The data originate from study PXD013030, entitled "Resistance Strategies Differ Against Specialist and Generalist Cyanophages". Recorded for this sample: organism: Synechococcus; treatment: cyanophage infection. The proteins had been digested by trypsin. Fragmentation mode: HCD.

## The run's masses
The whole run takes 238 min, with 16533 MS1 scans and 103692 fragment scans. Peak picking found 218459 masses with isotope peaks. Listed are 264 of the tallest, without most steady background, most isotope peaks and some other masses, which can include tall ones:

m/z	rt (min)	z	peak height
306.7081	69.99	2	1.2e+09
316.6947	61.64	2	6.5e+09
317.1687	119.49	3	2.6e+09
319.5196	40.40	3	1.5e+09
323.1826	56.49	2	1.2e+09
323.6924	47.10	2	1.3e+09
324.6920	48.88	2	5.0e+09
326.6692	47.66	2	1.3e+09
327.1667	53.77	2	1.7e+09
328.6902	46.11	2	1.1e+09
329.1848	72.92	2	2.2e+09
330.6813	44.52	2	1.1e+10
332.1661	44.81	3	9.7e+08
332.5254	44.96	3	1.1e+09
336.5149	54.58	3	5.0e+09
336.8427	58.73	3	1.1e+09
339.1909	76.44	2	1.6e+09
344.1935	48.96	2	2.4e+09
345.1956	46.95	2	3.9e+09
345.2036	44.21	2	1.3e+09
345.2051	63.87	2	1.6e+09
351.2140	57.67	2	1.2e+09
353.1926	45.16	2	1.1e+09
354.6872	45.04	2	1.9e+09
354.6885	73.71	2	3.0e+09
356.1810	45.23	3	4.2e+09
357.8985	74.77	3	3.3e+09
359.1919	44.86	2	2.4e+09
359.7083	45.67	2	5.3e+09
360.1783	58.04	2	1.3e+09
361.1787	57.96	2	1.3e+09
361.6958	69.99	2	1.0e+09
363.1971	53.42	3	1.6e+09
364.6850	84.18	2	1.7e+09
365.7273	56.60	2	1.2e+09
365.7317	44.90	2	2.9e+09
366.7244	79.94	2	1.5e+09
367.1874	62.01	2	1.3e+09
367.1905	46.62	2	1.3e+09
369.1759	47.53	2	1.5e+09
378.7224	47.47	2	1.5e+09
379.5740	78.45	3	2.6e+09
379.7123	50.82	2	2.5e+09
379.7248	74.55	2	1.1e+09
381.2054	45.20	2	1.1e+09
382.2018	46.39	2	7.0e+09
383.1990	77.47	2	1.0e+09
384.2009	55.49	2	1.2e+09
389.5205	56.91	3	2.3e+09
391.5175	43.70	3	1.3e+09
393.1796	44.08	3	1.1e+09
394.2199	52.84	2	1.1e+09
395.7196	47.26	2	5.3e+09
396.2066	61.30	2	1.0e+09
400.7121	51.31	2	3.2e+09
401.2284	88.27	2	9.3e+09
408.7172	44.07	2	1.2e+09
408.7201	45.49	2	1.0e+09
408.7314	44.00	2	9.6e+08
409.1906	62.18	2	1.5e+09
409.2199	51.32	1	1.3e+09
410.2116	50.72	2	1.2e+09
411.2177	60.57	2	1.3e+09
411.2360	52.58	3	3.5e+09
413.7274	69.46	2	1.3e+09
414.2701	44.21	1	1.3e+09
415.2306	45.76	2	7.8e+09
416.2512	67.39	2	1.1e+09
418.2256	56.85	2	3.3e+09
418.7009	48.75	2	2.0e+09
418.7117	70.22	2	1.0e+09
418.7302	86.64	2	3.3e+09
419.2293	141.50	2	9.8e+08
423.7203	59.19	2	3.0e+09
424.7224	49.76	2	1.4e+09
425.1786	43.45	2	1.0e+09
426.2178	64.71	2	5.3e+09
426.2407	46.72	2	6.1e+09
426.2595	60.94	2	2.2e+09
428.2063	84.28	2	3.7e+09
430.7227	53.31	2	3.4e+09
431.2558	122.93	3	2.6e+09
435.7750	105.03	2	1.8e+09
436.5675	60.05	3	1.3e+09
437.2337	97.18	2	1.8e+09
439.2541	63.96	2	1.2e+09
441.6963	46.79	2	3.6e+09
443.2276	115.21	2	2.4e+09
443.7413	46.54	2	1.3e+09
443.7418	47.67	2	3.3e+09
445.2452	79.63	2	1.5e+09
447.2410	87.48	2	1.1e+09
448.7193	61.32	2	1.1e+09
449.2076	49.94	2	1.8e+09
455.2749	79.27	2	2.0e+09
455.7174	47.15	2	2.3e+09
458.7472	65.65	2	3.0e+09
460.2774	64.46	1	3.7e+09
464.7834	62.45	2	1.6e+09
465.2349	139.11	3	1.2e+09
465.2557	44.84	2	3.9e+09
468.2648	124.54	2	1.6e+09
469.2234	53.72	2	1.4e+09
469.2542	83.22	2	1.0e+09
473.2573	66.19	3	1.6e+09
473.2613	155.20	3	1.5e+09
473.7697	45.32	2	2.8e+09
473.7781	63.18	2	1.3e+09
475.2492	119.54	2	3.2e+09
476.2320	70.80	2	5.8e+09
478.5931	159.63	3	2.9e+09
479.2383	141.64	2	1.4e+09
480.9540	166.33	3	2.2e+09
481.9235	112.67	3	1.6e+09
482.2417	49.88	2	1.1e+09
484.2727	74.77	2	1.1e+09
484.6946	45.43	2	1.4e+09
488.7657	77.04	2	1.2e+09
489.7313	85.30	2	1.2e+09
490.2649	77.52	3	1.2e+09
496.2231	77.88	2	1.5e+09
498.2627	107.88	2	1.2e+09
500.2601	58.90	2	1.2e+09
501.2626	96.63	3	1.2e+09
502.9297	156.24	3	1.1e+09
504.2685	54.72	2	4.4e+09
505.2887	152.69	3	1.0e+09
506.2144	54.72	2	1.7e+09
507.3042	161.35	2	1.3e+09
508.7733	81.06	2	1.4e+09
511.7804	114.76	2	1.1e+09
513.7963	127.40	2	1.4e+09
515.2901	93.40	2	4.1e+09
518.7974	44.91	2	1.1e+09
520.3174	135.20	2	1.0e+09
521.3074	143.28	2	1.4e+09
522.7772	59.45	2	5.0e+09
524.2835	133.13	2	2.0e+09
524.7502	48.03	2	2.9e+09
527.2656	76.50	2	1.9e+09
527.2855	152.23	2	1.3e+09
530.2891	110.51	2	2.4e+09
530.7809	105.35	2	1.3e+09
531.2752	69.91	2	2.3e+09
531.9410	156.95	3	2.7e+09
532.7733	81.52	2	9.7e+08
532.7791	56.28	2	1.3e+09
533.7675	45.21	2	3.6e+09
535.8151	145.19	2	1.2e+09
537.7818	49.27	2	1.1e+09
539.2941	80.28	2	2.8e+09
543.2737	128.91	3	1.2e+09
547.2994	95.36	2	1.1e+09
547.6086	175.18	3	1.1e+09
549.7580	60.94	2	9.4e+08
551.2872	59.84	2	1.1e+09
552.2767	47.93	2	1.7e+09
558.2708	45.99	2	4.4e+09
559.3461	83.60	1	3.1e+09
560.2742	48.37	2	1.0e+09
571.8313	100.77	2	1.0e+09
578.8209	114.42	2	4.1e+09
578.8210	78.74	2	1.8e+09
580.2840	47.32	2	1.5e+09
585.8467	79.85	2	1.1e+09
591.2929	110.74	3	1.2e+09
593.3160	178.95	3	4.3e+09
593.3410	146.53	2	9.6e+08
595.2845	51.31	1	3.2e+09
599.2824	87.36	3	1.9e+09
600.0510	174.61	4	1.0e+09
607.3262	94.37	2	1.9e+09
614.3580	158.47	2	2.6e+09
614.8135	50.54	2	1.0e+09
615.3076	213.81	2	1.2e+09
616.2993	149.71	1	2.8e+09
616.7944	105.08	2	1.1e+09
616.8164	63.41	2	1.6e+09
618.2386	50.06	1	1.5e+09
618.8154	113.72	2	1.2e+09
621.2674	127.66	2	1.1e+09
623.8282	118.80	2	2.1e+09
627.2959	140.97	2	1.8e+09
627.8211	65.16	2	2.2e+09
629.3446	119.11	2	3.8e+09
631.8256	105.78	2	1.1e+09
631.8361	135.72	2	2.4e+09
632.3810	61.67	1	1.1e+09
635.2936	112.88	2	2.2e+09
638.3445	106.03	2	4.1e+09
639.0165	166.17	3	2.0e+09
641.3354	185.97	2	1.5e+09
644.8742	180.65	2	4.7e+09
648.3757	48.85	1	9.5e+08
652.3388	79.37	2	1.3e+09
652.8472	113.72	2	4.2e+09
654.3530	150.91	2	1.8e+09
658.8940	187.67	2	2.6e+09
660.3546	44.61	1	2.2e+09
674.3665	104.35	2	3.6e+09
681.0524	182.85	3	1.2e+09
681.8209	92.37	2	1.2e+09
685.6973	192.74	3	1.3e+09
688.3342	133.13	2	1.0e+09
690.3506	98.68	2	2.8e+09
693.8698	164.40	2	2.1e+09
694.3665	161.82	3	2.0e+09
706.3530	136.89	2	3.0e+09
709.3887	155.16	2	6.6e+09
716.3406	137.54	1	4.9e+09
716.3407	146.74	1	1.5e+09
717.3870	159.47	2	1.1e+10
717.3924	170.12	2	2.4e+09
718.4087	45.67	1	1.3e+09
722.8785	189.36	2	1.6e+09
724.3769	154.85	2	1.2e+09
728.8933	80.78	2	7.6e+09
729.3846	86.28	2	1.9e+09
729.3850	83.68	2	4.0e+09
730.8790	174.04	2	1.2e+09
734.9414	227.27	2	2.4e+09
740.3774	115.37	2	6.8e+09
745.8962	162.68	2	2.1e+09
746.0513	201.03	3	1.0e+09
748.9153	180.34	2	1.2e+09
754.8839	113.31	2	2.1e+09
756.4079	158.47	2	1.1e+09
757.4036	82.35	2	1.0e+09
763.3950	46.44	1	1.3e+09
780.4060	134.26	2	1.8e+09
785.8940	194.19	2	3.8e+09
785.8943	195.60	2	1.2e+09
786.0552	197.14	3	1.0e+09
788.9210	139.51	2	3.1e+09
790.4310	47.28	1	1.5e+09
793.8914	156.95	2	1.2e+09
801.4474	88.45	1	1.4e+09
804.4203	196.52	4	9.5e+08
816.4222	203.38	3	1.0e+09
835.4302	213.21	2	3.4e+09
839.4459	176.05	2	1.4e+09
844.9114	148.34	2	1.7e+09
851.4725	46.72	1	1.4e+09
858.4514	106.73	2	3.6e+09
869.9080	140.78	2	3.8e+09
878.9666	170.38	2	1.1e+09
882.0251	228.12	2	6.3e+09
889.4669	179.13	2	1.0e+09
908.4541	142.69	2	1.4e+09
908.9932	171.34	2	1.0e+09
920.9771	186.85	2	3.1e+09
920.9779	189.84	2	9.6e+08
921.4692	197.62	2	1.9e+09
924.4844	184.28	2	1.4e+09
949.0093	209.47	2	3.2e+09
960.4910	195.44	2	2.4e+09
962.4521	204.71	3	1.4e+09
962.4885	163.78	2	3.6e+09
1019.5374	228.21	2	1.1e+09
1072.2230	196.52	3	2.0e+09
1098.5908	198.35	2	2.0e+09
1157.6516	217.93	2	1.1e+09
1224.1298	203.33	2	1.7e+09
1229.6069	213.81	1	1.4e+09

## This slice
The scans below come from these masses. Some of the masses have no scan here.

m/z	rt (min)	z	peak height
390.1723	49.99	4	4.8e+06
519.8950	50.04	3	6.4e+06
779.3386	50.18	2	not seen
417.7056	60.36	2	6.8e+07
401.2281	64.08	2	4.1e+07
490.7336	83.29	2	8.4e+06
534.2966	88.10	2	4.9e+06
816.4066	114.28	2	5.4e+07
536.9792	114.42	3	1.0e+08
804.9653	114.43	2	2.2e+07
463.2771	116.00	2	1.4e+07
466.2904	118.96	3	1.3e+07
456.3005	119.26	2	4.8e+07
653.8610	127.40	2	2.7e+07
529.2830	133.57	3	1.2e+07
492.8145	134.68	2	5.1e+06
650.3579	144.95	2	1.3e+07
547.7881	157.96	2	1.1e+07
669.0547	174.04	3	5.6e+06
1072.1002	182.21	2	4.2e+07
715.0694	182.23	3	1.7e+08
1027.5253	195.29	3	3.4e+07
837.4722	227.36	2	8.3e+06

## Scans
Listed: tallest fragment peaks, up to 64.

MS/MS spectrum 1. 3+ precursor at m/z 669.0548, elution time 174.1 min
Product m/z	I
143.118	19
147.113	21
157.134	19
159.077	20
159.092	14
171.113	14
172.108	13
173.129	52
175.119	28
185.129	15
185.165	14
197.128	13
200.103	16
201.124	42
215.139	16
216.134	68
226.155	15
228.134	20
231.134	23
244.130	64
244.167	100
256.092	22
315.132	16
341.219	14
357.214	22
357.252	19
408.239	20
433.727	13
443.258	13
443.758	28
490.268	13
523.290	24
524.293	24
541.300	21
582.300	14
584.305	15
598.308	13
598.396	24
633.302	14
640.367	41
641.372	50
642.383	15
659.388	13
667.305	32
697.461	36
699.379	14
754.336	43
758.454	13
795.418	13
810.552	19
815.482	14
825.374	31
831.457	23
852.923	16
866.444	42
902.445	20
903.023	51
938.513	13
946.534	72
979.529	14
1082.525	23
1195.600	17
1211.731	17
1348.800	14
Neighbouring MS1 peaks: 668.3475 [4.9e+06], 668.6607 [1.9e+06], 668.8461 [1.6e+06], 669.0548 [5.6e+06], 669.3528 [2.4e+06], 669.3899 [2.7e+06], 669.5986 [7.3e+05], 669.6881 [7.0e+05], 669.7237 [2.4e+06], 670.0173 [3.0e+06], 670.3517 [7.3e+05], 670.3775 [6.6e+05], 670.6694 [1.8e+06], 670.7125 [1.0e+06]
Peptide: ISSQQLHSSGGLLVQILPK
Estimated confidence: 99%
Annotated peaks: 147.11 y1; 244.17 y2; 357.25 y3; 598.40 y5; 697.46 y6; 810.55 y7; 1211.73 y12; 1348.80 y13; 903.02 y17++; 946.53 y18++; 201.12 b2; 1082.53 b11; 1195.60 b12; 598.31 b12++; 226.16 y2-H2O; 173.13 a2; 228.13 internal GGL; 341.22 internal LVQ

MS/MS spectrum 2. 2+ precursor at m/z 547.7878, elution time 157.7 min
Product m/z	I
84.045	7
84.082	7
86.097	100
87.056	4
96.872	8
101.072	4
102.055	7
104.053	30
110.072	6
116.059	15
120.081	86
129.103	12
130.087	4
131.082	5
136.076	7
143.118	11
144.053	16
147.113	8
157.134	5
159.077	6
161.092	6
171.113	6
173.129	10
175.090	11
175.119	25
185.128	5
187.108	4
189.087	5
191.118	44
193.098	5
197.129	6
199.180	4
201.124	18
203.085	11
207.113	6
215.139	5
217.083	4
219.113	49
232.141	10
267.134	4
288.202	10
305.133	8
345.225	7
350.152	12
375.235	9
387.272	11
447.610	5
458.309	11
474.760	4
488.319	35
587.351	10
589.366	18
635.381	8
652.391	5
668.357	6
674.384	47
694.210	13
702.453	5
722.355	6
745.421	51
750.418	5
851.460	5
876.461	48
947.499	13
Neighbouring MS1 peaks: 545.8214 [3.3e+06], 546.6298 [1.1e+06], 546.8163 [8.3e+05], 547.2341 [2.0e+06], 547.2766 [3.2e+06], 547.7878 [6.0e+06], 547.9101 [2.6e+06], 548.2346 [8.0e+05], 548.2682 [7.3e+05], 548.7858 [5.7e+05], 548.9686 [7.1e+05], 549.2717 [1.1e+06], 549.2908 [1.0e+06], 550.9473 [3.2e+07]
Peptide: FAMASELLGR
Estimated confidence: 99%
Annotated peaks: 175.12 y1; 232.14 y2; 345.23 y3; 458.31 y4; 587.35 y5; 674.38 y6; 745.42 y7; 876.46 y8; 947.50 y9; 219.11 b2; 350.15 b3; 191.12 a2; 131.08 internal AS-CO; 143.12 internal LG-CO; 159.08 internal AS; 171.11 internal LG; 175.09 internal AM-CO; 189.09 internal SE-CO; 203.09 internal AM; 217.08 internal SE; 84.05 E-H2O immonium; 86.10 L/I immonium; 102.06 E immonium; 104.05 M immonium; 120.08 F immonium

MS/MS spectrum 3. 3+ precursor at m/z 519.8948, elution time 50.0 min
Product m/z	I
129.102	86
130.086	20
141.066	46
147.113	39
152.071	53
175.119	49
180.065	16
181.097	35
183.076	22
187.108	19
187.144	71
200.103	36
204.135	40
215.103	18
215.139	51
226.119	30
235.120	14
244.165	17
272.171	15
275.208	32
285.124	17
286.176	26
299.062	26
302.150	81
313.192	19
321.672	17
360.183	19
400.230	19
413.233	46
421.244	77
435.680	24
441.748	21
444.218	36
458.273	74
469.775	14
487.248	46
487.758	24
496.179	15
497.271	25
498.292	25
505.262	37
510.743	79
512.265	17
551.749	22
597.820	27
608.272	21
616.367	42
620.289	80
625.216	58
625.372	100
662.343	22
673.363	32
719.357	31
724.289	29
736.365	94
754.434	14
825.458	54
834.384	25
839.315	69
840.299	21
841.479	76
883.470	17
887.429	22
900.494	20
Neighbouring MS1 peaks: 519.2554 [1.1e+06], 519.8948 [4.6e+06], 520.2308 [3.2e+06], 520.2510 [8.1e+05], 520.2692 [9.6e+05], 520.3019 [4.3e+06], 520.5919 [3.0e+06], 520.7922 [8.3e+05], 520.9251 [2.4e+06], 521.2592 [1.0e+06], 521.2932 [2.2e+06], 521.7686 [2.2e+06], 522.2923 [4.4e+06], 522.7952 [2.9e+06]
Peptide: DGDHAEVDVDDDKK
Estimated confidence: 99%
Annotated peaks: 147.11 y1; 275.21 y2; 505.26 y4; 620.29 y5; 719.36 y6; 360.18 y6++; 834.38 y7; 496.18 b5; 625.22 b6; 724.29 b7; 839.32 b8; 129.10 y1-H2O; 130.09 y1-NH3; 187.11 y3-NH3++; 487.25 y4-H2O

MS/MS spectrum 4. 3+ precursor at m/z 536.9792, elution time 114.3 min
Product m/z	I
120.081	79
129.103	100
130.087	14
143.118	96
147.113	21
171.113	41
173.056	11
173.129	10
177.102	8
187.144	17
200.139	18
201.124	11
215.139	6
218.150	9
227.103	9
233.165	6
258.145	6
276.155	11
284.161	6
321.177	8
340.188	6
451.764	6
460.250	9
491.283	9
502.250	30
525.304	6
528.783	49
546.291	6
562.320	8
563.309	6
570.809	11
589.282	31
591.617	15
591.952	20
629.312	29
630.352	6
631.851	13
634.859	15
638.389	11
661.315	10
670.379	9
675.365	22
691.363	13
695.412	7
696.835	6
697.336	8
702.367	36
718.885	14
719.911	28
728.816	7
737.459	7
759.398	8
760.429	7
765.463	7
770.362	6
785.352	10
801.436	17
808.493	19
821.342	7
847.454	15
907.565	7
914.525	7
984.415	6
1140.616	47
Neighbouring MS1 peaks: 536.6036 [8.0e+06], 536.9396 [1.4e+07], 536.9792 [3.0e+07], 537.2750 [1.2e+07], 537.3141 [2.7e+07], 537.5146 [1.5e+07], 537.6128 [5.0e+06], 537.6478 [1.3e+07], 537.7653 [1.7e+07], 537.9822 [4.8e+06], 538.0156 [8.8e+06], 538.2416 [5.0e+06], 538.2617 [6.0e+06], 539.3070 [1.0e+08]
Peptide: AVVAKPEIVLSPEEK
Estimated confidence: 99%
Annotated peaks: 147.11 y1; 276.16 y2; 502.25 y4; 589.28 y5; 702.37 y6; 801.44 y7; 914.53 y8; 1140.62 y10; 570.81 y10++; 634.86 y11++; 670.38 y12++; 719.91 y13++; 171.11 b2; 695.41 b7; 808.49 b8; 907.57 b9; 129.10 y1-H2O; 130.09 y1-NH3; 258.15 y2-H2O; 143.12 a2; 173.13 internal LS-CO; 200.14 internal AK; 201.12 internal LS; 227.10 internal PE; 340.19 internal PEI

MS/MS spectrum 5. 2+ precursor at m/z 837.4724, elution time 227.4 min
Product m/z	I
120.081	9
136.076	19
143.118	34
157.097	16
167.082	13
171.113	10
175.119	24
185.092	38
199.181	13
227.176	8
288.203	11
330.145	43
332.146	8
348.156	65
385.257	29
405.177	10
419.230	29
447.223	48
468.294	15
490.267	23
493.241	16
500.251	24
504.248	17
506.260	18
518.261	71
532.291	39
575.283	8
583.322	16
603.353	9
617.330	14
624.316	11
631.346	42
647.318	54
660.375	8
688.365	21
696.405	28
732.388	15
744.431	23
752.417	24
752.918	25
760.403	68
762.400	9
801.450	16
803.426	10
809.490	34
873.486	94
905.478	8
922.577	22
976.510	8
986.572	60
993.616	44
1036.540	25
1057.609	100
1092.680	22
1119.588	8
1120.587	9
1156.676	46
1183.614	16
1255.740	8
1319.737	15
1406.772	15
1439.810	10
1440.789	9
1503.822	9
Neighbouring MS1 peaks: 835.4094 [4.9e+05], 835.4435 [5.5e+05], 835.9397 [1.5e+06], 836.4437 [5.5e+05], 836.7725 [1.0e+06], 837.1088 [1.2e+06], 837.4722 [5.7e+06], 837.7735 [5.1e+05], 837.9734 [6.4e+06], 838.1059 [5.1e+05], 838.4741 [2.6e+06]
Peptide: GIPSYVAILLDM(ox)PLR
Estimated confidence: 99%
Annotated peaks: 175.12 y1; 288.20 y2; 385.26 y3; 532.29 y4; 647.32 y5; 760.40 y6; 873.49 y7; 986.57 y8; 1057.61 y9; 1156.68 y10; 1319.74 y11; 660.38 y11++; 1406.77 y12; 1503.82 y13; 752.42 y13++; 171.11 b2; 518.26 b5; 617.33 b6; 688.37 b7; 801.45 b8; 468.29 y4-CH4SO; 583.32 y5-CH4SO; 696.41 y6-CH4SO; 809.49 y7-CH4SO; 922.58 y8-CH4SO; 993.62 y9-CH4SO; 1092.68 y10-CH4SO; 1255.74 y11-CH4SO; 500.25 b5-H2O; 143.12 a2; 490.27 a5; 157.10 internal PS-CO; 167.08 internal PS-H2O; 185.09 internal PS; 199.18 internal IL-CO; 227.18 internal IL; 330.15 internal PSY-H2O; 348.16 internal PSY; 447.22 internal PSYV; 631.35 internal PSYVAI; 136.08 Y immonium; 752.92 y13++ isotope

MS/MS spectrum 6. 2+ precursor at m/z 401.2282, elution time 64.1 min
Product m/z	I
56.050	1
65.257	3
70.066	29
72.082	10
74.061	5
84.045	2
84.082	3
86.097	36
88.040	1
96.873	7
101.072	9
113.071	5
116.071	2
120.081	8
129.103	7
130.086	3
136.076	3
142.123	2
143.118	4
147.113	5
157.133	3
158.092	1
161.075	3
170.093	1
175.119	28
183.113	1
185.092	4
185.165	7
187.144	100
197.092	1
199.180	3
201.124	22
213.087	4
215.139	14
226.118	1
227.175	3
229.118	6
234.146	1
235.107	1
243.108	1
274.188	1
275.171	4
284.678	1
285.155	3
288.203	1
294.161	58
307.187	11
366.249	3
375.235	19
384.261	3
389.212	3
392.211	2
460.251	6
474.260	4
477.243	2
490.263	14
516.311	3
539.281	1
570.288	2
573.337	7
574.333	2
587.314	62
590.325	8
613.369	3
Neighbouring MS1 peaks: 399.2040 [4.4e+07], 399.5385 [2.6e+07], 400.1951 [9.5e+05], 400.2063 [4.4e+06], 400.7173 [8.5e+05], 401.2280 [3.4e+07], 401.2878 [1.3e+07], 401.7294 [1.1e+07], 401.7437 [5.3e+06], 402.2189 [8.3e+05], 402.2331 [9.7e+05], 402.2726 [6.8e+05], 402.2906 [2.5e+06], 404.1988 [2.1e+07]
Peptide: DLLANQK
Estimated confidence: 80%
Annotated peaks: 147.11 y1; 275.17 y2; 389.21 y3; 460.25 y4; 573.34 y5; 229.12 b2; 129.10 y1-H2O; 130.09 y1-NH3; 88.04 a1; 201.12 a2; 84.05 Q-NH3 immonium; 84.08 K-NH3 immonium; 86.10 L/I immonium; 101.07 Q immonium

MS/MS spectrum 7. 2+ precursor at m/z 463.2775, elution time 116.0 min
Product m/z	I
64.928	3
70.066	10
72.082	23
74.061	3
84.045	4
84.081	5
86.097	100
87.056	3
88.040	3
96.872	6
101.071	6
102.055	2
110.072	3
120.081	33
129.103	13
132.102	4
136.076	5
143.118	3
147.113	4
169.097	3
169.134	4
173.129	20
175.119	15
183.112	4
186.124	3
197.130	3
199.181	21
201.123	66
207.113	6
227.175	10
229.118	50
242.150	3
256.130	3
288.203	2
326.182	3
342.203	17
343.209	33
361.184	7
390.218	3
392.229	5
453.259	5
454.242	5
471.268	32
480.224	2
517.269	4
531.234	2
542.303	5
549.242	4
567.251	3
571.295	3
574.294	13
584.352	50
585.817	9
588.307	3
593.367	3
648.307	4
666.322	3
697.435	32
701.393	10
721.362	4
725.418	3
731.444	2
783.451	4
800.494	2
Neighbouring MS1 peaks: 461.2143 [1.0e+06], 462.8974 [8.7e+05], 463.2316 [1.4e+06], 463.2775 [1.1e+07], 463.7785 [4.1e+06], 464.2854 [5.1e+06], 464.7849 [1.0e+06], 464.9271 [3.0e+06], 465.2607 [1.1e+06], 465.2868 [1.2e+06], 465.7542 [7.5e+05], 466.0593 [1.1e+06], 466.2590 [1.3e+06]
Peptide: DLLLQPAR
Estimated confidence: 99%
Annotated peaks: 175.12 y1; 343.21 y3; 471.27 y4; 584.35 y5; 697.44 y6; 229.12 b2; 342.20 b3; 326.18 y3-NH3; 453.26 y4-H2O; 454.24 y4-NH3; 88.04 a1; 201.12 a2; 169.10 internal PA; 199.18 internal LL-CO; 227.18 internal LL; 242.15 internal LQ; 70.07 P immonium; 84.05 Q-NH3 immonium; 86.10 L/I immonium; 101.07 Q immonium
Probable second peptide in the scan: EHGGVSVFGGVGER, charge 3, m/z 462.90; its peaks: 361.18 y3; 480.22 b5; 517.27 y5; 567.25 b6; 574.29 y6; 666.32 b7; 721.36 y7

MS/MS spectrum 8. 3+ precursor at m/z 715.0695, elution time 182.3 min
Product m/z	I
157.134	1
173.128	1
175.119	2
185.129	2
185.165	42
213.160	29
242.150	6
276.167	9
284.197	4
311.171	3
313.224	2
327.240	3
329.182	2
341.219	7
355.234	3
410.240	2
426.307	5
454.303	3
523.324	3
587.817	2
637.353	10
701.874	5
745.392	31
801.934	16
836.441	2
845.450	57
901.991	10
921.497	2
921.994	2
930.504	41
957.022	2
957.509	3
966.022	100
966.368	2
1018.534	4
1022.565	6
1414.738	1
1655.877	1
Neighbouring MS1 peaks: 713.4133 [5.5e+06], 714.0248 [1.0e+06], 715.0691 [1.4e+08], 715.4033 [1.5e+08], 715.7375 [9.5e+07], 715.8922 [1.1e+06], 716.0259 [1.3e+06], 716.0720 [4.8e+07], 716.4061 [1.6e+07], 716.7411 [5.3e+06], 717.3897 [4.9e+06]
Peptide: VLAGLSISEVRPINFAAETR
Estimated confidence: 99%
Annotated peaks: 175.12 y1; 276.17 y2; 1018.53 y9; 587.82 y10++; 637.35 y11++; 701.87 y12++; 745.39 y13++; 801.93 y14++; 845.45 y15++; 901.99 y16++; 930.50 y17++; 966.02 y18++; 1022.57 y19++; 213.16 b2; 284.20 b3; 341.22 b4; 454.30 b5; 836.44 y15-H2O++; 921.99 y17-NH3++; 957.02 y18-H2O++; 957.51 y18-NH3++; 523.32 b6-H2O; 185.17 a2; 313.22 a4; 426.31 a5; 157.13 internal LA-CO; 185.13 internal LA; 242.15 internal LAG; 329.18 internal AGLS; 355.23 internal LAGL

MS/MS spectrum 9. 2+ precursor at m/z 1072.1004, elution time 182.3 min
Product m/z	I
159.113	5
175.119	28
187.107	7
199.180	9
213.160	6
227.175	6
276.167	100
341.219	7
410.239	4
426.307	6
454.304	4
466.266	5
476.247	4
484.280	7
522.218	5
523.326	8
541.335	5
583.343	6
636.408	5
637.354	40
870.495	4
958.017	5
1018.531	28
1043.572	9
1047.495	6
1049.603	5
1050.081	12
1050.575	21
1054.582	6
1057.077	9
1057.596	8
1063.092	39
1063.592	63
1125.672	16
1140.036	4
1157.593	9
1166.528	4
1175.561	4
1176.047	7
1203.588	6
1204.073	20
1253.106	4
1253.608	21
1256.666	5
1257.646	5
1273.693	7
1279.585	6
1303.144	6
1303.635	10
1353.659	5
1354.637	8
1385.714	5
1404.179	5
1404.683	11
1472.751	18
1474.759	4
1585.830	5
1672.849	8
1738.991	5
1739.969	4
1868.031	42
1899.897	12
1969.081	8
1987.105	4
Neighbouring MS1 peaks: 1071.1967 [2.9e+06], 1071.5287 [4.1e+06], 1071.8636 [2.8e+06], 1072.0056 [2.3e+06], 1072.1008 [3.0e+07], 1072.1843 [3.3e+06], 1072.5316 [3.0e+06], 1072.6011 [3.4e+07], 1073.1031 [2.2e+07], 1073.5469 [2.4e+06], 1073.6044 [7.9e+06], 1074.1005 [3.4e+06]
The same neutral mass as scan 8, in a different charge state and at about the same time. The peaks in common include that scan's b2, b4, b5, y1, y2, y9 and y11++.
Peptide: VLAGLSISEVRPINFAAETR
Estimated confidence: 99%
Annotated peaks: 175.12 y1; 276.17 y2; 476.25 y4; 1018.53 y9; 1273.69 y11; 637.35 y11++; 213.16 b2; 341.22 b4; 454.30 b5; 541.34 b6; 870.50 b9; 1125.67 b11; 1738.99 b17; 1868.03 b18; 1969.08 b19; 1256.67 y11-NH3; 1385.71 y12-NH3; 1472.75 y13-NH3; 1585.83 y14-NH3; 1672.85 y15-NH3; 523.33 b6-H2O; 636.41 b7-H2O; 426.31 a5; 1063.09 p-H2O++; 1063.59 p-NH3++

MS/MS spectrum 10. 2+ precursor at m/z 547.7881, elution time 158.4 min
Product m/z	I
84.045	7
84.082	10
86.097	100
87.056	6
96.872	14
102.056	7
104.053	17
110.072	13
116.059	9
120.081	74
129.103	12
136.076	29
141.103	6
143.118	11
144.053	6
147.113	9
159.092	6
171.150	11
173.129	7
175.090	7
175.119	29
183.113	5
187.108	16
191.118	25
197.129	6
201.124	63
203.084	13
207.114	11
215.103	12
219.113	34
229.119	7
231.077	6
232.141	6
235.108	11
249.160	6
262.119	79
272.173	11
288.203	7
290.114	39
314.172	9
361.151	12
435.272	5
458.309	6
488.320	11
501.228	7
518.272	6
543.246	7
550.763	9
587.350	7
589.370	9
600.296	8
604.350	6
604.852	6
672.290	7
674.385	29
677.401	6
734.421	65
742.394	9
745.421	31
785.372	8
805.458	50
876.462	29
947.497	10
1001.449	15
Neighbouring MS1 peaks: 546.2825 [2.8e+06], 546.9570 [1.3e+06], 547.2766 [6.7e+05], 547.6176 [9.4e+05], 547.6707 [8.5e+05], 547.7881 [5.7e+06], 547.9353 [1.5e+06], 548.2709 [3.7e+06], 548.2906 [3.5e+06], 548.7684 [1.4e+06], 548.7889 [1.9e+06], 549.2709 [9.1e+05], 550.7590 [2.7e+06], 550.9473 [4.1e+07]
Same precursor as scan 2. Recurring here: that scan's y1, y2, y4, y5, y6, y7, y8 and y9.
Peptide: FAMASELLGR
Estimated confidence: 99%
Annotated peaks: 175.12 y1; 232.14 y2; 458.31 y4; 587.35 y5; 674.39 y6; 745.42 y7; 876.46 y8; 947.50 y9; 219.11 b2; 191.12 a2; 84.05 E-H2O immonium; 86.10 L/I immonium; 102.06 E immonium; 104.05 M immonium; 120.08 F immonium

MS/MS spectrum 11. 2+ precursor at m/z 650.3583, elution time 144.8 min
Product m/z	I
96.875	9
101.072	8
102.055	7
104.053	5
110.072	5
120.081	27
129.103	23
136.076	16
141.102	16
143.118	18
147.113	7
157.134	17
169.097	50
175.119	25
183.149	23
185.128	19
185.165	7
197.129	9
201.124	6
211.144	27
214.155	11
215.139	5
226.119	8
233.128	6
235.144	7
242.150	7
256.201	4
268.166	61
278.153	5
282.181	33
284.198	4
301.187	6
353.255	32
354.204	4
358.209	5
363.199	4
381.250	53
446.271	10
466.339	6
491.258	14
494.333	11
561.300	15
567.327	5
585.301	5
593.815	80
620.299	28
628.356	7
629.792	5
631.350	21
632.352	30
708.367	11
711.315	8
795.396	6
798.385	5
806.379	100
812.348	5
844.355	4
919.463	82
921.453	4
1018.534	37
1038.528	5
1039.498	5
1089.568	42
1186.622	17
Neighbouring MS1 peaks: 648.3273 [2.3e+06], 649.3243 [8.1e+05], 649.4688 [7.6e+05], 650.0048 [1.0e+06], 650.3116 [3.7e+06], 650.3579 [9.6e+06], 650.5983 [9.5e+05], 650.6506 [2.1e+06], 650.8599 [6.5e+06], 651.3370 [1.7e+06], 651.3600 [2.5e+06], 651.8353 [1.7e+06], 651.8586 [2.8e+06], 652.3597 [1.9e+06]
Peptide: IPAVIWEQSTR
Estimated confidence: 99%
Annotated peaks: 175.12 y1; 363.20 y3; 491.26 y4; 620.30 y5; 806.38 y6; 919.46 y7; 1018.53 y8; 1089.57 y9; 1186.62 y10; 593.82 y10++; 211.14 b2; 282.18 b3; 381.25 b4; 494.33 b5; 585.30 y10-NH3++; 183.15 a2; 353.26 a4; 466.34 a5; 141.10 internal PA-CO; 169.10 internal PA; 268.17 internal PAV; 284.20 internal AVI; 567.33 internal PAVIW; 101.07 Q immonium; 102.06 E immonium

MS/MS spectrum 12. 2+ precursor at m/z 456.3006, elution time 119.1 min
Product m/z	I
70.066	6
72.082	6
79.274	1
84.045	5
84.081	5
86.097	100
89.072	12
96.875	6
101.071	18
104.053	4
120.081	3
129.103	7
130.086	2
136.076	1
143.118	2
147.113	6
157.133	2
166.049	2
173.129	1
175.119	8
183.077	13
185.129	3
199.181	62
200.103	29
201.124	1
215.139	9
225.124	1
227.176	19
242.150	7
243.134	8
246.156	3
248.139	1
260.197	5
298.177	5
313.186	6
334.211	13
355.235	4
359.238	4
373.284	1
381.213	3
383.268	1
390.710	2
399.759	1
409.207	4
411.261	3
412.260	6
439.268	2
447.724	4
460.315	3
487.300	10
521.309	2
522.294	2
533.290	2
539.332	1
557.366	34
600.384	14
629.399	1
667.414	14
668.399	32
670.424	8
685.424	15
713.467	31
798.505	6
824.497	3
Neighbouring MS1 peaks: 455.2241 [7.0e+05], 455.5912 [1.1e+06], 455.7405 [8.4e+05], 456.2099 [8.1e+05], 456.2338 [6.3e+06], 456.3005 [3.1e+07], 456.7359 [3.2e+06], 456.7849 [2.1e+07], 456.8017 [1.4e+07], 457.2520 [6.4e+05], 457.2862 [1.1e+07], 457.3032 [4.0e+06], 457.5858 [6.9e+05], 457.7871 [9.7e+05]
Peptide: IIQPSLLK
Estimated confidence: 99%
Annotated peaks: 147.11 y1; 260.20 y2; 373.28 y3; 460.32 y4; 557.37 y5; 685.42 y6; 798.51 y7; 399.76 y7++; 227.18 b2; 355.24 b3; 129.10 y1-H2O; 130.09 y1-NH3; 667.41 y6-H2O; 668.40 y6-NH3; 334.21 y6-H2O++; 521.31 b5-H2O; 522.29 b5-NH3; 199.18 a2; 173.13 internal SL-CO; 201.12 internal SL; 242.15 internal IQ; 298.18 internal PSL; 411.26 internal PSLL; 70.07 P immonium; 84.05 Q-NH3 immonium; 84.08 K-NH3 immonium; 86.10 L/I immonium; 101.07 Q immonium

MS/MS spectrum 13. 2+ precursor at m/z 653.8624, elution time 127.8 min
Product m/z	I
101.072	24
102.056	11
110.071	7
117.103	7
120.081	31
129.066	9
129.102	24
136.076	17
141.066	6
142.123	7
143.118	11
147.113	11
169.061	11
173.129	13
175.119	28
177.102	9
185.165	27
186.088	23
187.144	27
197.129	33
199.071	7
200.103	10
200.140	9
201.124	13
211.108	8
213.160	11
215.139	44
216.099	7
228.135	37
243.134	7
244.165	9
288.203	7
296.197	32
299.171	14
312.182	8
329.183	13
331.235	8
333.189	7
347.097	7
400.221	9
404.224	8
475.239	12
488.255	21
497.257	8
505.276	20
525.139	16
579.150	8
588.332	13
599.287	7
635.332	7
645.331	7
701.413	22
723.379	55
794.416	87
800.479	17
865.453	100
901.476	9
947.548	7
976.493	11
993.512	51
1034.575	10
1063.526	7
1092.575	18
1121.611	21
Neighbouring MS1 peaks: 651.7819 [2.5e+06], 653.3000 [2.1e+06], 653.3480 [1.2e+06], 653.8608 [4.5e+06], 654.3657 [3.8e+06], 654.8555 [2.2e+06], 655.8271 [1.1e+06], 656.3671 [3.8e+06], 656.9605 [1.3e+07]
Peptide: LTVQAAAFTASAR
Estimated confidence: 99%
Annotated peaks: 175.12 y1; 333.19 y3; 404.22 y4; 505.28 y5; 723.38 y7; 794.42 y8; 865.45 y9; 993.51 y10; 497.26 y10++; 1092.58 y11; 215.14 b2; 976.49 y10-NH3; 197.13 b2-H2O; 296.20 b3-H2O; 187.14 a2; 173.13 internal TV-CO; 200.10 internal QA; 200.14 internal VQ-CO; 201.12 internal TV; 228.14 internal VQ; 299.17 internal VQA; 329.18 internal TVQ; 400.22 internal TVQA; 101.07 Q immonium; 120.08 F immonium

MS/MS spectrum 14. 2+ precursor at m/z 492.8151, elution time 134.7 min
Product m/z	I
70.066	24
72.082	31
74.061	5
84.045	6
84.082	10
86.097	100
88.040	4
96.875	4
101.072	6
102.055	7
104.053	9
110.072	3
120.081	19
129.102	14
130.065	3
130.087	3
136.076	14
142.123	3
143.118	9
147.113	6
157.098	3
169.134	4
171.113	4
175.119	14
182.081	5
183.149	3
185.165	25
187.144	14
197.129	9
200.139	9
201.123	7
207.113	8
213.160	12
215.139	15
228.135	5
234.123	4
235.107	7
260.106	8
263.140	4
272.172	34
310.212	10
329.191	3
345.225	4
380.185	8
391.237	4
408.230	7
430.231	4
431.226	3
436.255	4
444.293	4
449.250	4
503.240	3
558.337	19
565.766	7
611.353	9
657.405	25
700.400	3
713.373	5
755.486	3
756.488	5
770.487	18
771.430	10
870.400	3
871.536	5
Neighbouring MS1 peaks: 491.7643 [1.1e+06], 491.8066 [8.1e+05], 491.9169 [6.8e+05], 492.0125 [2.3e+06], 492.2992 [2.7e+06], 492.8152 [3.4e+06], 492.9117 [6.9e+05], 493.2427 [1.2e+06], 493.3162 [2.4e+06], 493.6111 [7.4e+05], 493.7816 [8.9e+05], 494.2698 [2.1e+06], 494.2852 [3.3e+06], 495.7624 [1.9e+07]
Peptide: LTIVNVVAR
Estimated confidence: 99%
Annotated peaks: 175.12 y1; 345.23 y3; 444.29 y4; 558.34 y5; 657.41 y6; 770.49 y7; 871.54 y8; 215.14 b2; 197.13 b2-H2O; 310.21 b3-H2O; 187.14 a2; 143.12 internal VA-CO; 171.11 internal VA; 185.17 internal IV-CO; 213.16 internal IV; 72.08 V immonium; 74.06 T immonium; 86.10 L/I immonium

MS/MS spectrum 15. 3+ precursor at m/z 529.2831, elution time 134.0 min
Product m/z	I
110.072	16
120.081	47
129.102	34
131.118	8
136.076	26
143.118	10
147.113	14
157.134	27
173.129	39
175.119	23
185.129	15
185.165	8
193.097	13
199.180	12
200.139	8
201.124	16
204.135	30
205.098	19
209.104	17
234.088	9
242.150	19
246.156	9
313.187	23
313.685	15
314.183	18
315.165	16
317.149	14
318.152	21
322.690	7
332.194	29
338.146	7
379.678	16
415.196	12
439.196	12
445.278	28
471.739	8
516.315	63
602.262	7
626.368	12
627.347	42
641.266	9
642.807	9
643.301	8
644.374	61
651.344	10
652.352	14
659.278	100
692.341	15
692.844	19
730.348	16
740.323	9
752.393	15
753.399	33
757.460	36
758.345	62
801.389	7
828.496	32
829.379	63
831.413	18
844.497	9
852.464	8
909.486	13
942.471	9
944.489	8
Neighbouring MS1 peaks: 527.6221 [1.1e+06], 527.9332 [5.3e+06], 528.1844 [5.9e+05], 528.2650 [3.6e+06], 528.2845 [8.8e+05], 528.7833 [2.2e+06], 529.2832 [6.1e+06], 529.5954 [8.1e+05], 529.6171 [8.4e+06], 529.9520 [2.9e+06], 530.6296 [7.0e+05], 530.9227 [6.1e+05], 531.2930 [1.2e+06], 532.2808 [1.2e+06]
Peptide: HAETYGVALQALQGK
Estimated confidence: 99%
Annotated peaks: 147.11 y1; 204.14 y2; 332.19 y3; 445.28 y4; 516.32 y5; 644.37 y6; 322.69 y6++; 757.46 y7; 828.50 y8; 209.10 b2; 338.15 b3; 439.20 b4; 602.26 b5; 659.28 b6; 758.35 b7; 379.68 b7++; 829.38 b8; 415.20 b8++; 942.47 b9; 471.74 b9++; 129.10 y1-H2O; 314.18 y3-H2O; 315.17 y3-NH3; 627.35 y6-NH3; 641.27 b6-H2O; 730.35 a7; 801.39 a8; 157.13 internal AL-CO; 185.13 internal AL; 242.15 internal LQ; 313.19 internal ALQ; 110.07 H immonium; 136.08 Y immonium

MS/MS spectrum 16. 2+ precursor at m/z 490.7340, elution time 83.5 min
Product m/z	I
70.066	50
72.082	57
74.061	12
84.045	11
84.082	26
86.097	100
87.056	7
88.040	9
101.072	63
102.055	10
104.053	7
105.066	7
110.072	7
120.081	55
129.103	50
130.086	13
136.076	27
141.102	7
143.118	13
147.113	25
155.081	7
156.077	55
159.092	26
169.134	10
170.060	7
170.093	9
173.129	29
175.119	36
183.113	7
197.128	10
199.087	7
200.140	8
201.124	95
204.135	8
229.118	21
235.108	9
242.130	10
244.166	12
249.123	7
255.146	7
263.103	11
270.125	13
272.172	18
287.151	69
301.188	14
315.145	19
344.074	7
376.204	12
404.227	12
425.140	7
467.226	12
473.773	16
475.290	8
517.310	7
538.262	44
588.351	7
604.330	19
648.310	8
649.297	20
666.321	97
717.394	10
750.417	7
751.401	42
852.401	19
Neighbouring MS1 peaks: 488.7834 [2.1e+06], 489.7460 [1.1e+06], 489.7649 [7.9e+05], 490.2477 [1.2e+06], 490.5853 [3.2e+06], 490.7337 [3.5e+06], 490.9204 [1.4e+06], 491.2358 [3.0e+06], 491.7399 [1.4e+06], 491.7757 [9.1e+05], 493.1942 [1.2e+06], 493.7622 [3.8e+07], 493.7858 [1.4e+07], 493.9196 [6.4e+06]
Peptide: (cam)-AWQAYER
Estimated confidence: 80%
Annotated peaks: 175.12 y1; 467.23 y3; 538.26 y4; 666.32 y5; 852.40 y6; 315.15 b2; 648.31 y5-H2O; 649.30 y5-NH3; 101.07 a1; 287.15 a2; 84.05 E-H2O immonium; 102.06 E immonium; 136.08 Y immonium; 159.09 W immonium

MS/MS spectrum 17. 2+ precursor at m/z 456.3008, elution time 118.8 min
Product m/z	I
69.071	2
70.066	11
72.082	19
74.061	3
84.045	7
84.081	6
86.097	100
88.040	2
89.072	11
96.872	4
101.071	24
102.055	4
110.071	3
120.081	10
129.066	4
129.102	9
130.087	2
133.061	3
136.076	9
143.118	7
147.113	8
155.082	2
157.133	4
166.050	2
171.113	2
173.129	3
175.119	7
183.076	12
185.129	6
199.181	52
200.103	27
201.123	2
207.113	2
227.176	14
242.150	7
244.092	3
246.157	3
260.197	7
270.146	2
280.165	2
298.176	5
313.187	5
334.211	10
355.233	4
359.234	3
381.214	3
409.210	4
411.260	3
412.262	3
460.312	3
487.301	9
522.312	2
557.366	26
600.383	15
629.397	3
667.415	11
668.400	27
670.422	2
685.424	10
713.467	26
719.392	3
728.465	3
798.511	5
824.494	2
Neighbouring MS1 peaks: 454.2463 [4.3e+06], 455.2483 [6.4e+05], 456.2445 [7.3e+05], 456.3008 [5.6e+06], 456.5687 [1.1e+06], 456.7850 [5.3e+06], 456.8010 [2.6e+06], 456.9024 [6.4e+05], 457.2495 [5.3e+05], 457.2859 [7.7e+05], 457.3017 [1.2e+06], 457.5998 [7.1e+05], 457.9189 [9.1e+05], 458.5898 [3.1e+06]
The same precursor as scan 12 and at about the same time. Recurring here: scan 12's b2, b3, y1, y2, y4, y5, y6 and y7.
Peptide: IIQPSLLK
Estimated confidence: 99%
Annotated peaks: 147.11 y1; 260.20 y2; 460.31 y4; 557.37 y5; 685.42 y6; 798.51 y7; 227.18 b2; 355.23 b3; 129.10 y1-H2O; 130.09 y1-NH3; 667.42 y6-H2O; 668.40 y6-NH3; 334.21 y6-H2O++; 199.18 a2; 173.13 internal SL-CO; 201.12 internal SL; 242.15 internal IQ; 280.17 internal PSL-H2O; 298.18 internal PSL; 411.26 internal PSLL; 70.07 P immonium; 84.05 Q-NH3 immonium; 84.08 K-NH3 immonium; 86.10 L/I immonium; 101.07 Q immonium

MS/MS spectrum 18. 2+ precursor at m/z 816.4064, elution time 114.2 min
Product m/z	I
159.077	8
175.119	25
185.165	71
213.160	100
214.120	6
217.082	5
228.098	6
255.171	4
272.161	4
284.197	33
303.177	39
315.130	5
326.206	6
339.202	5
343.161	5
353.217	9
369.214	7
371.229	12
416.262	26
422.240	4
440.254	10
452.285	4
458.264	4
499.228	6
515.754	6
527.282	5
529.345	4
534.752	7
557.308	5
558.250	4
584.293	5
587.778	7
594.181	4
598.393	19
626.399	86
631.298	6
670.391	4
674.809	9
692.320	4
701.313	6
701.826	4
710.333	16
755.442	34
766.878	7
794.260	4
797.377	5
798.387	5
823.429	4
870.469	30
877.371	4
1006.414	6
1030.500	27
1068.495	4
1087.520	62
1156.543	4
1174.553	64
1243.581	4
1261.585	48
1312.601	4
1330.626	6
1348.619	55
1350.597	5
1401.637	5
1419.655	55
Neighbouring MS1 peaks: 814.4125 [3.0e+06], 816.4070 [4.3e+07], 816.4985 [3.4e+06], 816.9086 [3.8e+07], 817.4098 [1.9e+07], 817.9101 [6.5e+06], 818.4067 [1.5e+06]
Peptide: VLASSSGC(cam)DEPLLQR
Estimated confidence: 99%
Annotated peaks: 175.12 y1; 303.18 y2; 416.26 y3; 529.35 y4; 626.40 y5; 755.44 y6; 870.47 y7; 1030.50 y8; 515.75 y8++; 1087.52 y9; 1174.55 y10; 587.78 y10++; 1261.59 y11; 631.30 y11++; 1348.62 y12; 674.81 y12++; 1419.66 y13; 710.33 y13++; 766.88 y14++; 213.16 b2; 284.20 b3; 371.23 b4; 458.26 b5; 877.37 b9; 1006.41 b10; 1156.54 y10-H2O; 1243.58 y11-H2O; 1401.64 y13-H2O; 353.22 b4-H2O; 440.25 b5-H2O; 527.28 b6-H2O; 185.17 a2; 159.08 internal AS; 272.16 internal LAS; 452.29 internal PLLQ

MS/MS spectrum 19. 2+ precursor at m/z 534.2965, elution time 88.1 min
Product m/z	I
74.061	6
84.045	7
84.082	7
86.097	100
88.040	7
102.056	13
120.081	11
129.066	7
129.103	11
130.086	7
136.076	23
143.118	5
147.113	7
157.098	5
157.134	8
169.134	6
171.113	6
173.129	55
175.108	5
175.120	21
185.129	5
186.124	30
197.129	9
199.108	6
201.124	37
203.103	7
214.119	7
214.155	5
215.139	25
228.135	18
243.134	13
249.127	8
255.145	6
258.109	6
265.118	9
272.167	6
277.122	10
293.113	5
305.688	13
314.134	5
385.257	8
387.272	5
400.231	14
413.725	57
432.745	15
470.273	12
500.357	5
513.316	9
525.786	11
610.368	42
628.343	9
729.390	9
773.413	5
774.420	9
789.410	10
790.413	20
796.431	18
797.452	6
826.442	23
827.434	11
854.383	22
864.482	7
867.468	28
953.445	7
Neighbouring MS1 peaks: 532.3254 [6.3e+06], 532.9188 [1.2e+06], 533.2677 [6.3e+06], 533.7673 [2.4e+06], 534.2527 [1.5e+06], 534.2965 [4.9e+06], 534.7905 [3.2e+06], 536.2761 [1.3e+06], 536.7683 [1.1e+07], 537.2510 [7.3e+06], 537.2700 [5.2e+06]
Peptide: SLAGEPQPLR
Estimated confidence: 99%
Annotated peaks: 175.12 y1; 385.26 y3; 513.32 y4; 610.37 y5; 305.69 y5++; 796.43 y7; 867.47 y8; 201.12 b2; 173.13 a2; 525.79 p-NH3++; 258.11 internal AGE; 84.05 E-H2O immonium; 86.10 L/I immonium; 102.06 E immonium

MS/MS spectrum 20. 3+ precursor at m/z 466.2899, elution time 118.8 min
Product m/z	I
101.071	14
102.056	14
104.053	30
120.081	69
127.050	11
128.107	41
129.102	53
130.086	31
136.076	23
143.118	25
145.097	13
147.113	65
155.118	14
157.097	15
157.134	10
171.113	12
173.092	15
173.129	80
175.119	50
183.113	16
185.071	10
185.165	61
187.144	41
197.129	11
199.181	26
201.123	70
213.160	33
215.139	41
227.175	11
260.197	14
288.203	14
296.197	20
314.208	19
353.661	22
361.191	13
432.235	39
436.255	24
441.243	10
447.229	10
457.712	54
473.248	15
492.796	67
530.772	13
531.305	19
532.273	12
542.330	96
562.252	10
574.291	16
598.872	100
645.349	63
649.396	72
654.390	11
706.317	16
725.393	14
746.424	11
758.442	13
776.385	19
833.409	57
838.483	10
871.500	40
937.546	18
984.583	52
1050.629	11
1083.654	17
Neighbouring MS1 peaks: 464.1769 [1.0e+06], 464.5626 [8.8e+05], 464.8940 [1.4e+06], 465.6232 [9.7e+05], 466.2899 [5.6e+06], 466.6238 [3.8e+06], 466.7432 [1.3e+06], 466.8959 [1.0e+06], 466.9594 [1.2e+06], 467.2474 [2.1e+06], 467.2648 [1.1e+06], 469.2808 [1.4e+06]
Peptide: VTIVLGTRPEAIK
Estimated confidence: 99%
Annotated peaks: 147.11 y1; 260.20 y2; 871.50 y8; 436.26 y8++; 984.58 y9; 492.80 y9++; 1083.65 y10; 542.33 y10++; 598.87 y11++; 649.40 y12++; 201.12 b2; 314.21 b3; 129.10 y1-H2O; 130.09 y1-NH3; 183.11 b2-H2O; 296.20 b3-H2O; 173.13 a2; 143.12 internal LG-CO; 171.11 internal LG; 185.17 internal IV-CO; 187.14 internal TI-CO; 197.13 internal TI-H2O; 213.16 internal IV; 215.14 internal TI; 102.06 E immonium

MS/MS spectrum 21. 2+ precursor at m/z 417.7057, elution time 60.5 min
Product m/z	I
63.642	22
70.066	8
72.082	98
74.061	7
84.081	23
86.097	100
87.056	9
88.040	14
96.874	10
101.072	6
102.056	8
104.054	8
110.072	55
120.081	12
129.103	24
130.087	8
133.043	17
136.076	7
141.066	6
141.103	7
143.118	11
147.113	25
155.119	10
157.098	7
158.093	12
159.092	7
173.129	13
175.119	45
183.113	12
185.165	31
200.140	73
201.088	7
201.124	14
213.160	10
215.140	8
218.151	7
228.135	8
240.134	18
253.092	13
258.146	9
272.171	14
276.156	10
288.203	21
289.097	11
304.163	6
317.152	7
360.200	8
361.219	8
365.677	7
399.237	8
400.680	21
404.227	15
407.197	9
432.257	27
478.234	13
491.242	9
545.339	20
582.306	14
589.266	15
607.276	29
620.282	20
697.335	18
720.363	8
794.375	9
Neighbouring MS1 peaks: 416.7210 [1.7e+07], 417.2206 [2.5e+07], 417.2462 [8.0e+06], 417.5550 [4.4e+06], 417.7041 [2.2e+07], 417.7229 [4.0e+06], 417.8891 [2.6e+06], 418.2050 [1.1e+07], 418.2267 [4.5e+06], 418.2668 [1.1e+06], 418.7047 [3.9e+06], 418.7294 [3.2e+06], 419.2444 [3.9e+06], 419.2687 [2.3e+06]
Peptide: ETAEWAK
Estimated confidence: 50%
Annotated peaks: 147.11 y1; 218.15 y2; 404.23 y3; 129.10 y1-H2O; 130.09 y1-NH3; 200.14 y2-H2O; 201.12 y2-NH3; 102.06 a1; 74.06 T immonium; 84.08 K-NH3 immonium; 159.09 W immonium

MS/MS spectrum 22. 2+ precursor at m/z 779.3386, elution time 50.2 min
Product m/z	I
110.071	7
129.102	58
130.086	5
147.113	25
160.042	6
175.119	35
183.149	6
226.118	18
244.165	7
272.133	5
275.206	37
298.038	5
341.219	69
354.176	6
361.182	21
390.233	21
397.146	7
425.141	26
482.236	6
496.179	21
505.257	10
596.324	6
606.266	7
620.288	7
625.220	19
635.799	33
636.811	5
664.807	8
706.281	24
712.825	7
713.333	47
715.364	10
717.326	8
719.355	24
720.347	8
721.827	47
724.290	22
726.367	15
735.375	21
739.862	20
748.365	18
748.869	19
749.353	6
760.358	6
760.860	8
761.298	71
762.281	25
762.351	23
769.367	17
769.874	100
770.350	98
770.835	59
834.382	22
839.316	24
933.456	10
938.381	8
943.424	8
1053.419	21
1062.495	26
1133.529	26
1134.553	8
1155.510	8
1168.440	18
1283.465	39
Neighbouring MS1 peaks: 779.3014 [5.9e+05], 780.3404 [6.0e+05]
The same neutral mass as scan 3, at another charge and at about the same time. Shared peaks include scan 3's b7, b8, y1, y2, y4, y5, y6 and y7.
Peptide: DGDHAEVDVDDDKK
Estimated confidence: 99%
Annotated peaks: 147.11 y1; 275.21 y2; 390.23 y3; 505.26 y4; 620.29 y5; 719.36 y6; 834.38 y7; 933.46 y8; 1062.50 y9; 1133.53 y10; 635.80 y11++; 721.83 y13++; 425.14 b4; 496.18 b5; 625.22 b6; 724.29 b7; 839.32 b8; 938.38 b9; 1053.42 b10; 1168.44 b11; 1283.47 b12; 706.28 b13++; 129.10 y1-H2O; 130.09 y1-NH3; 712.83 y13-H2O++; 397.15 a4; 110.07 H immonium

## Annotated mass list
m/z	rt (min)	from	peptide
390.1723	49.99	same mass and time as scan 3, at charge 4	DGDHAEVDVDDDKK
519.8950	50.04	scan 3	DGDHAEVDVDDDKK
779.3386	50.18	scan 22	DGDHAEVDVDDDKK
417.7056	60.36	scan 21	ETAEWAK (only a guess)
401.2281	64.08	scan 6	DLLANQK (uncertain)
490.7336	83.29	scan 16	(cam)-AWQAYER (uncertain)
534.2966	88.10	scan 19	SLAGEPQPLR
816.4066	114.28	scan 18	VLASSSGC(cam)DEPLLQR
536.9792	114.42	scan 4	AVVAKPEIVLSPEEK
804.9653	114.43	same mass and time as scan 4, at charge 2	AVVAKPEIVLSPEEK
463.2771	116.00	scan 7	DLLLQPAR
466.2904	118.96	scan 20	VTIVLGTRPEAIK
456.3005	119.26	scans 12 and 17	IIQPSLLK
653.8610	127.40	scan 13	LTVQAAAFTASAR
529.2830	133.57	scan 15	HAETYGVALQALQGK
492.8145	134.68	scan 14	LTIVNVVAR
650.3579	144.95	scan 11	IPAVIWEQSTR
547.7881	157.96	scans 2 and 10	FAMASELLGR
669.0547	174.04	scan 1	ISSQQLHSSGGLLVQILPK
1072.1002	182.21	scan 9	VLAGLSISEVRPINFAAETR
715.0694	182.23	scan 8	VLAGLSISEVRPINFAAETR
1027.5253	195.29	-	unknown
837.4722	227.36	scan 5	GIPSYVAILLDM(ox)PLR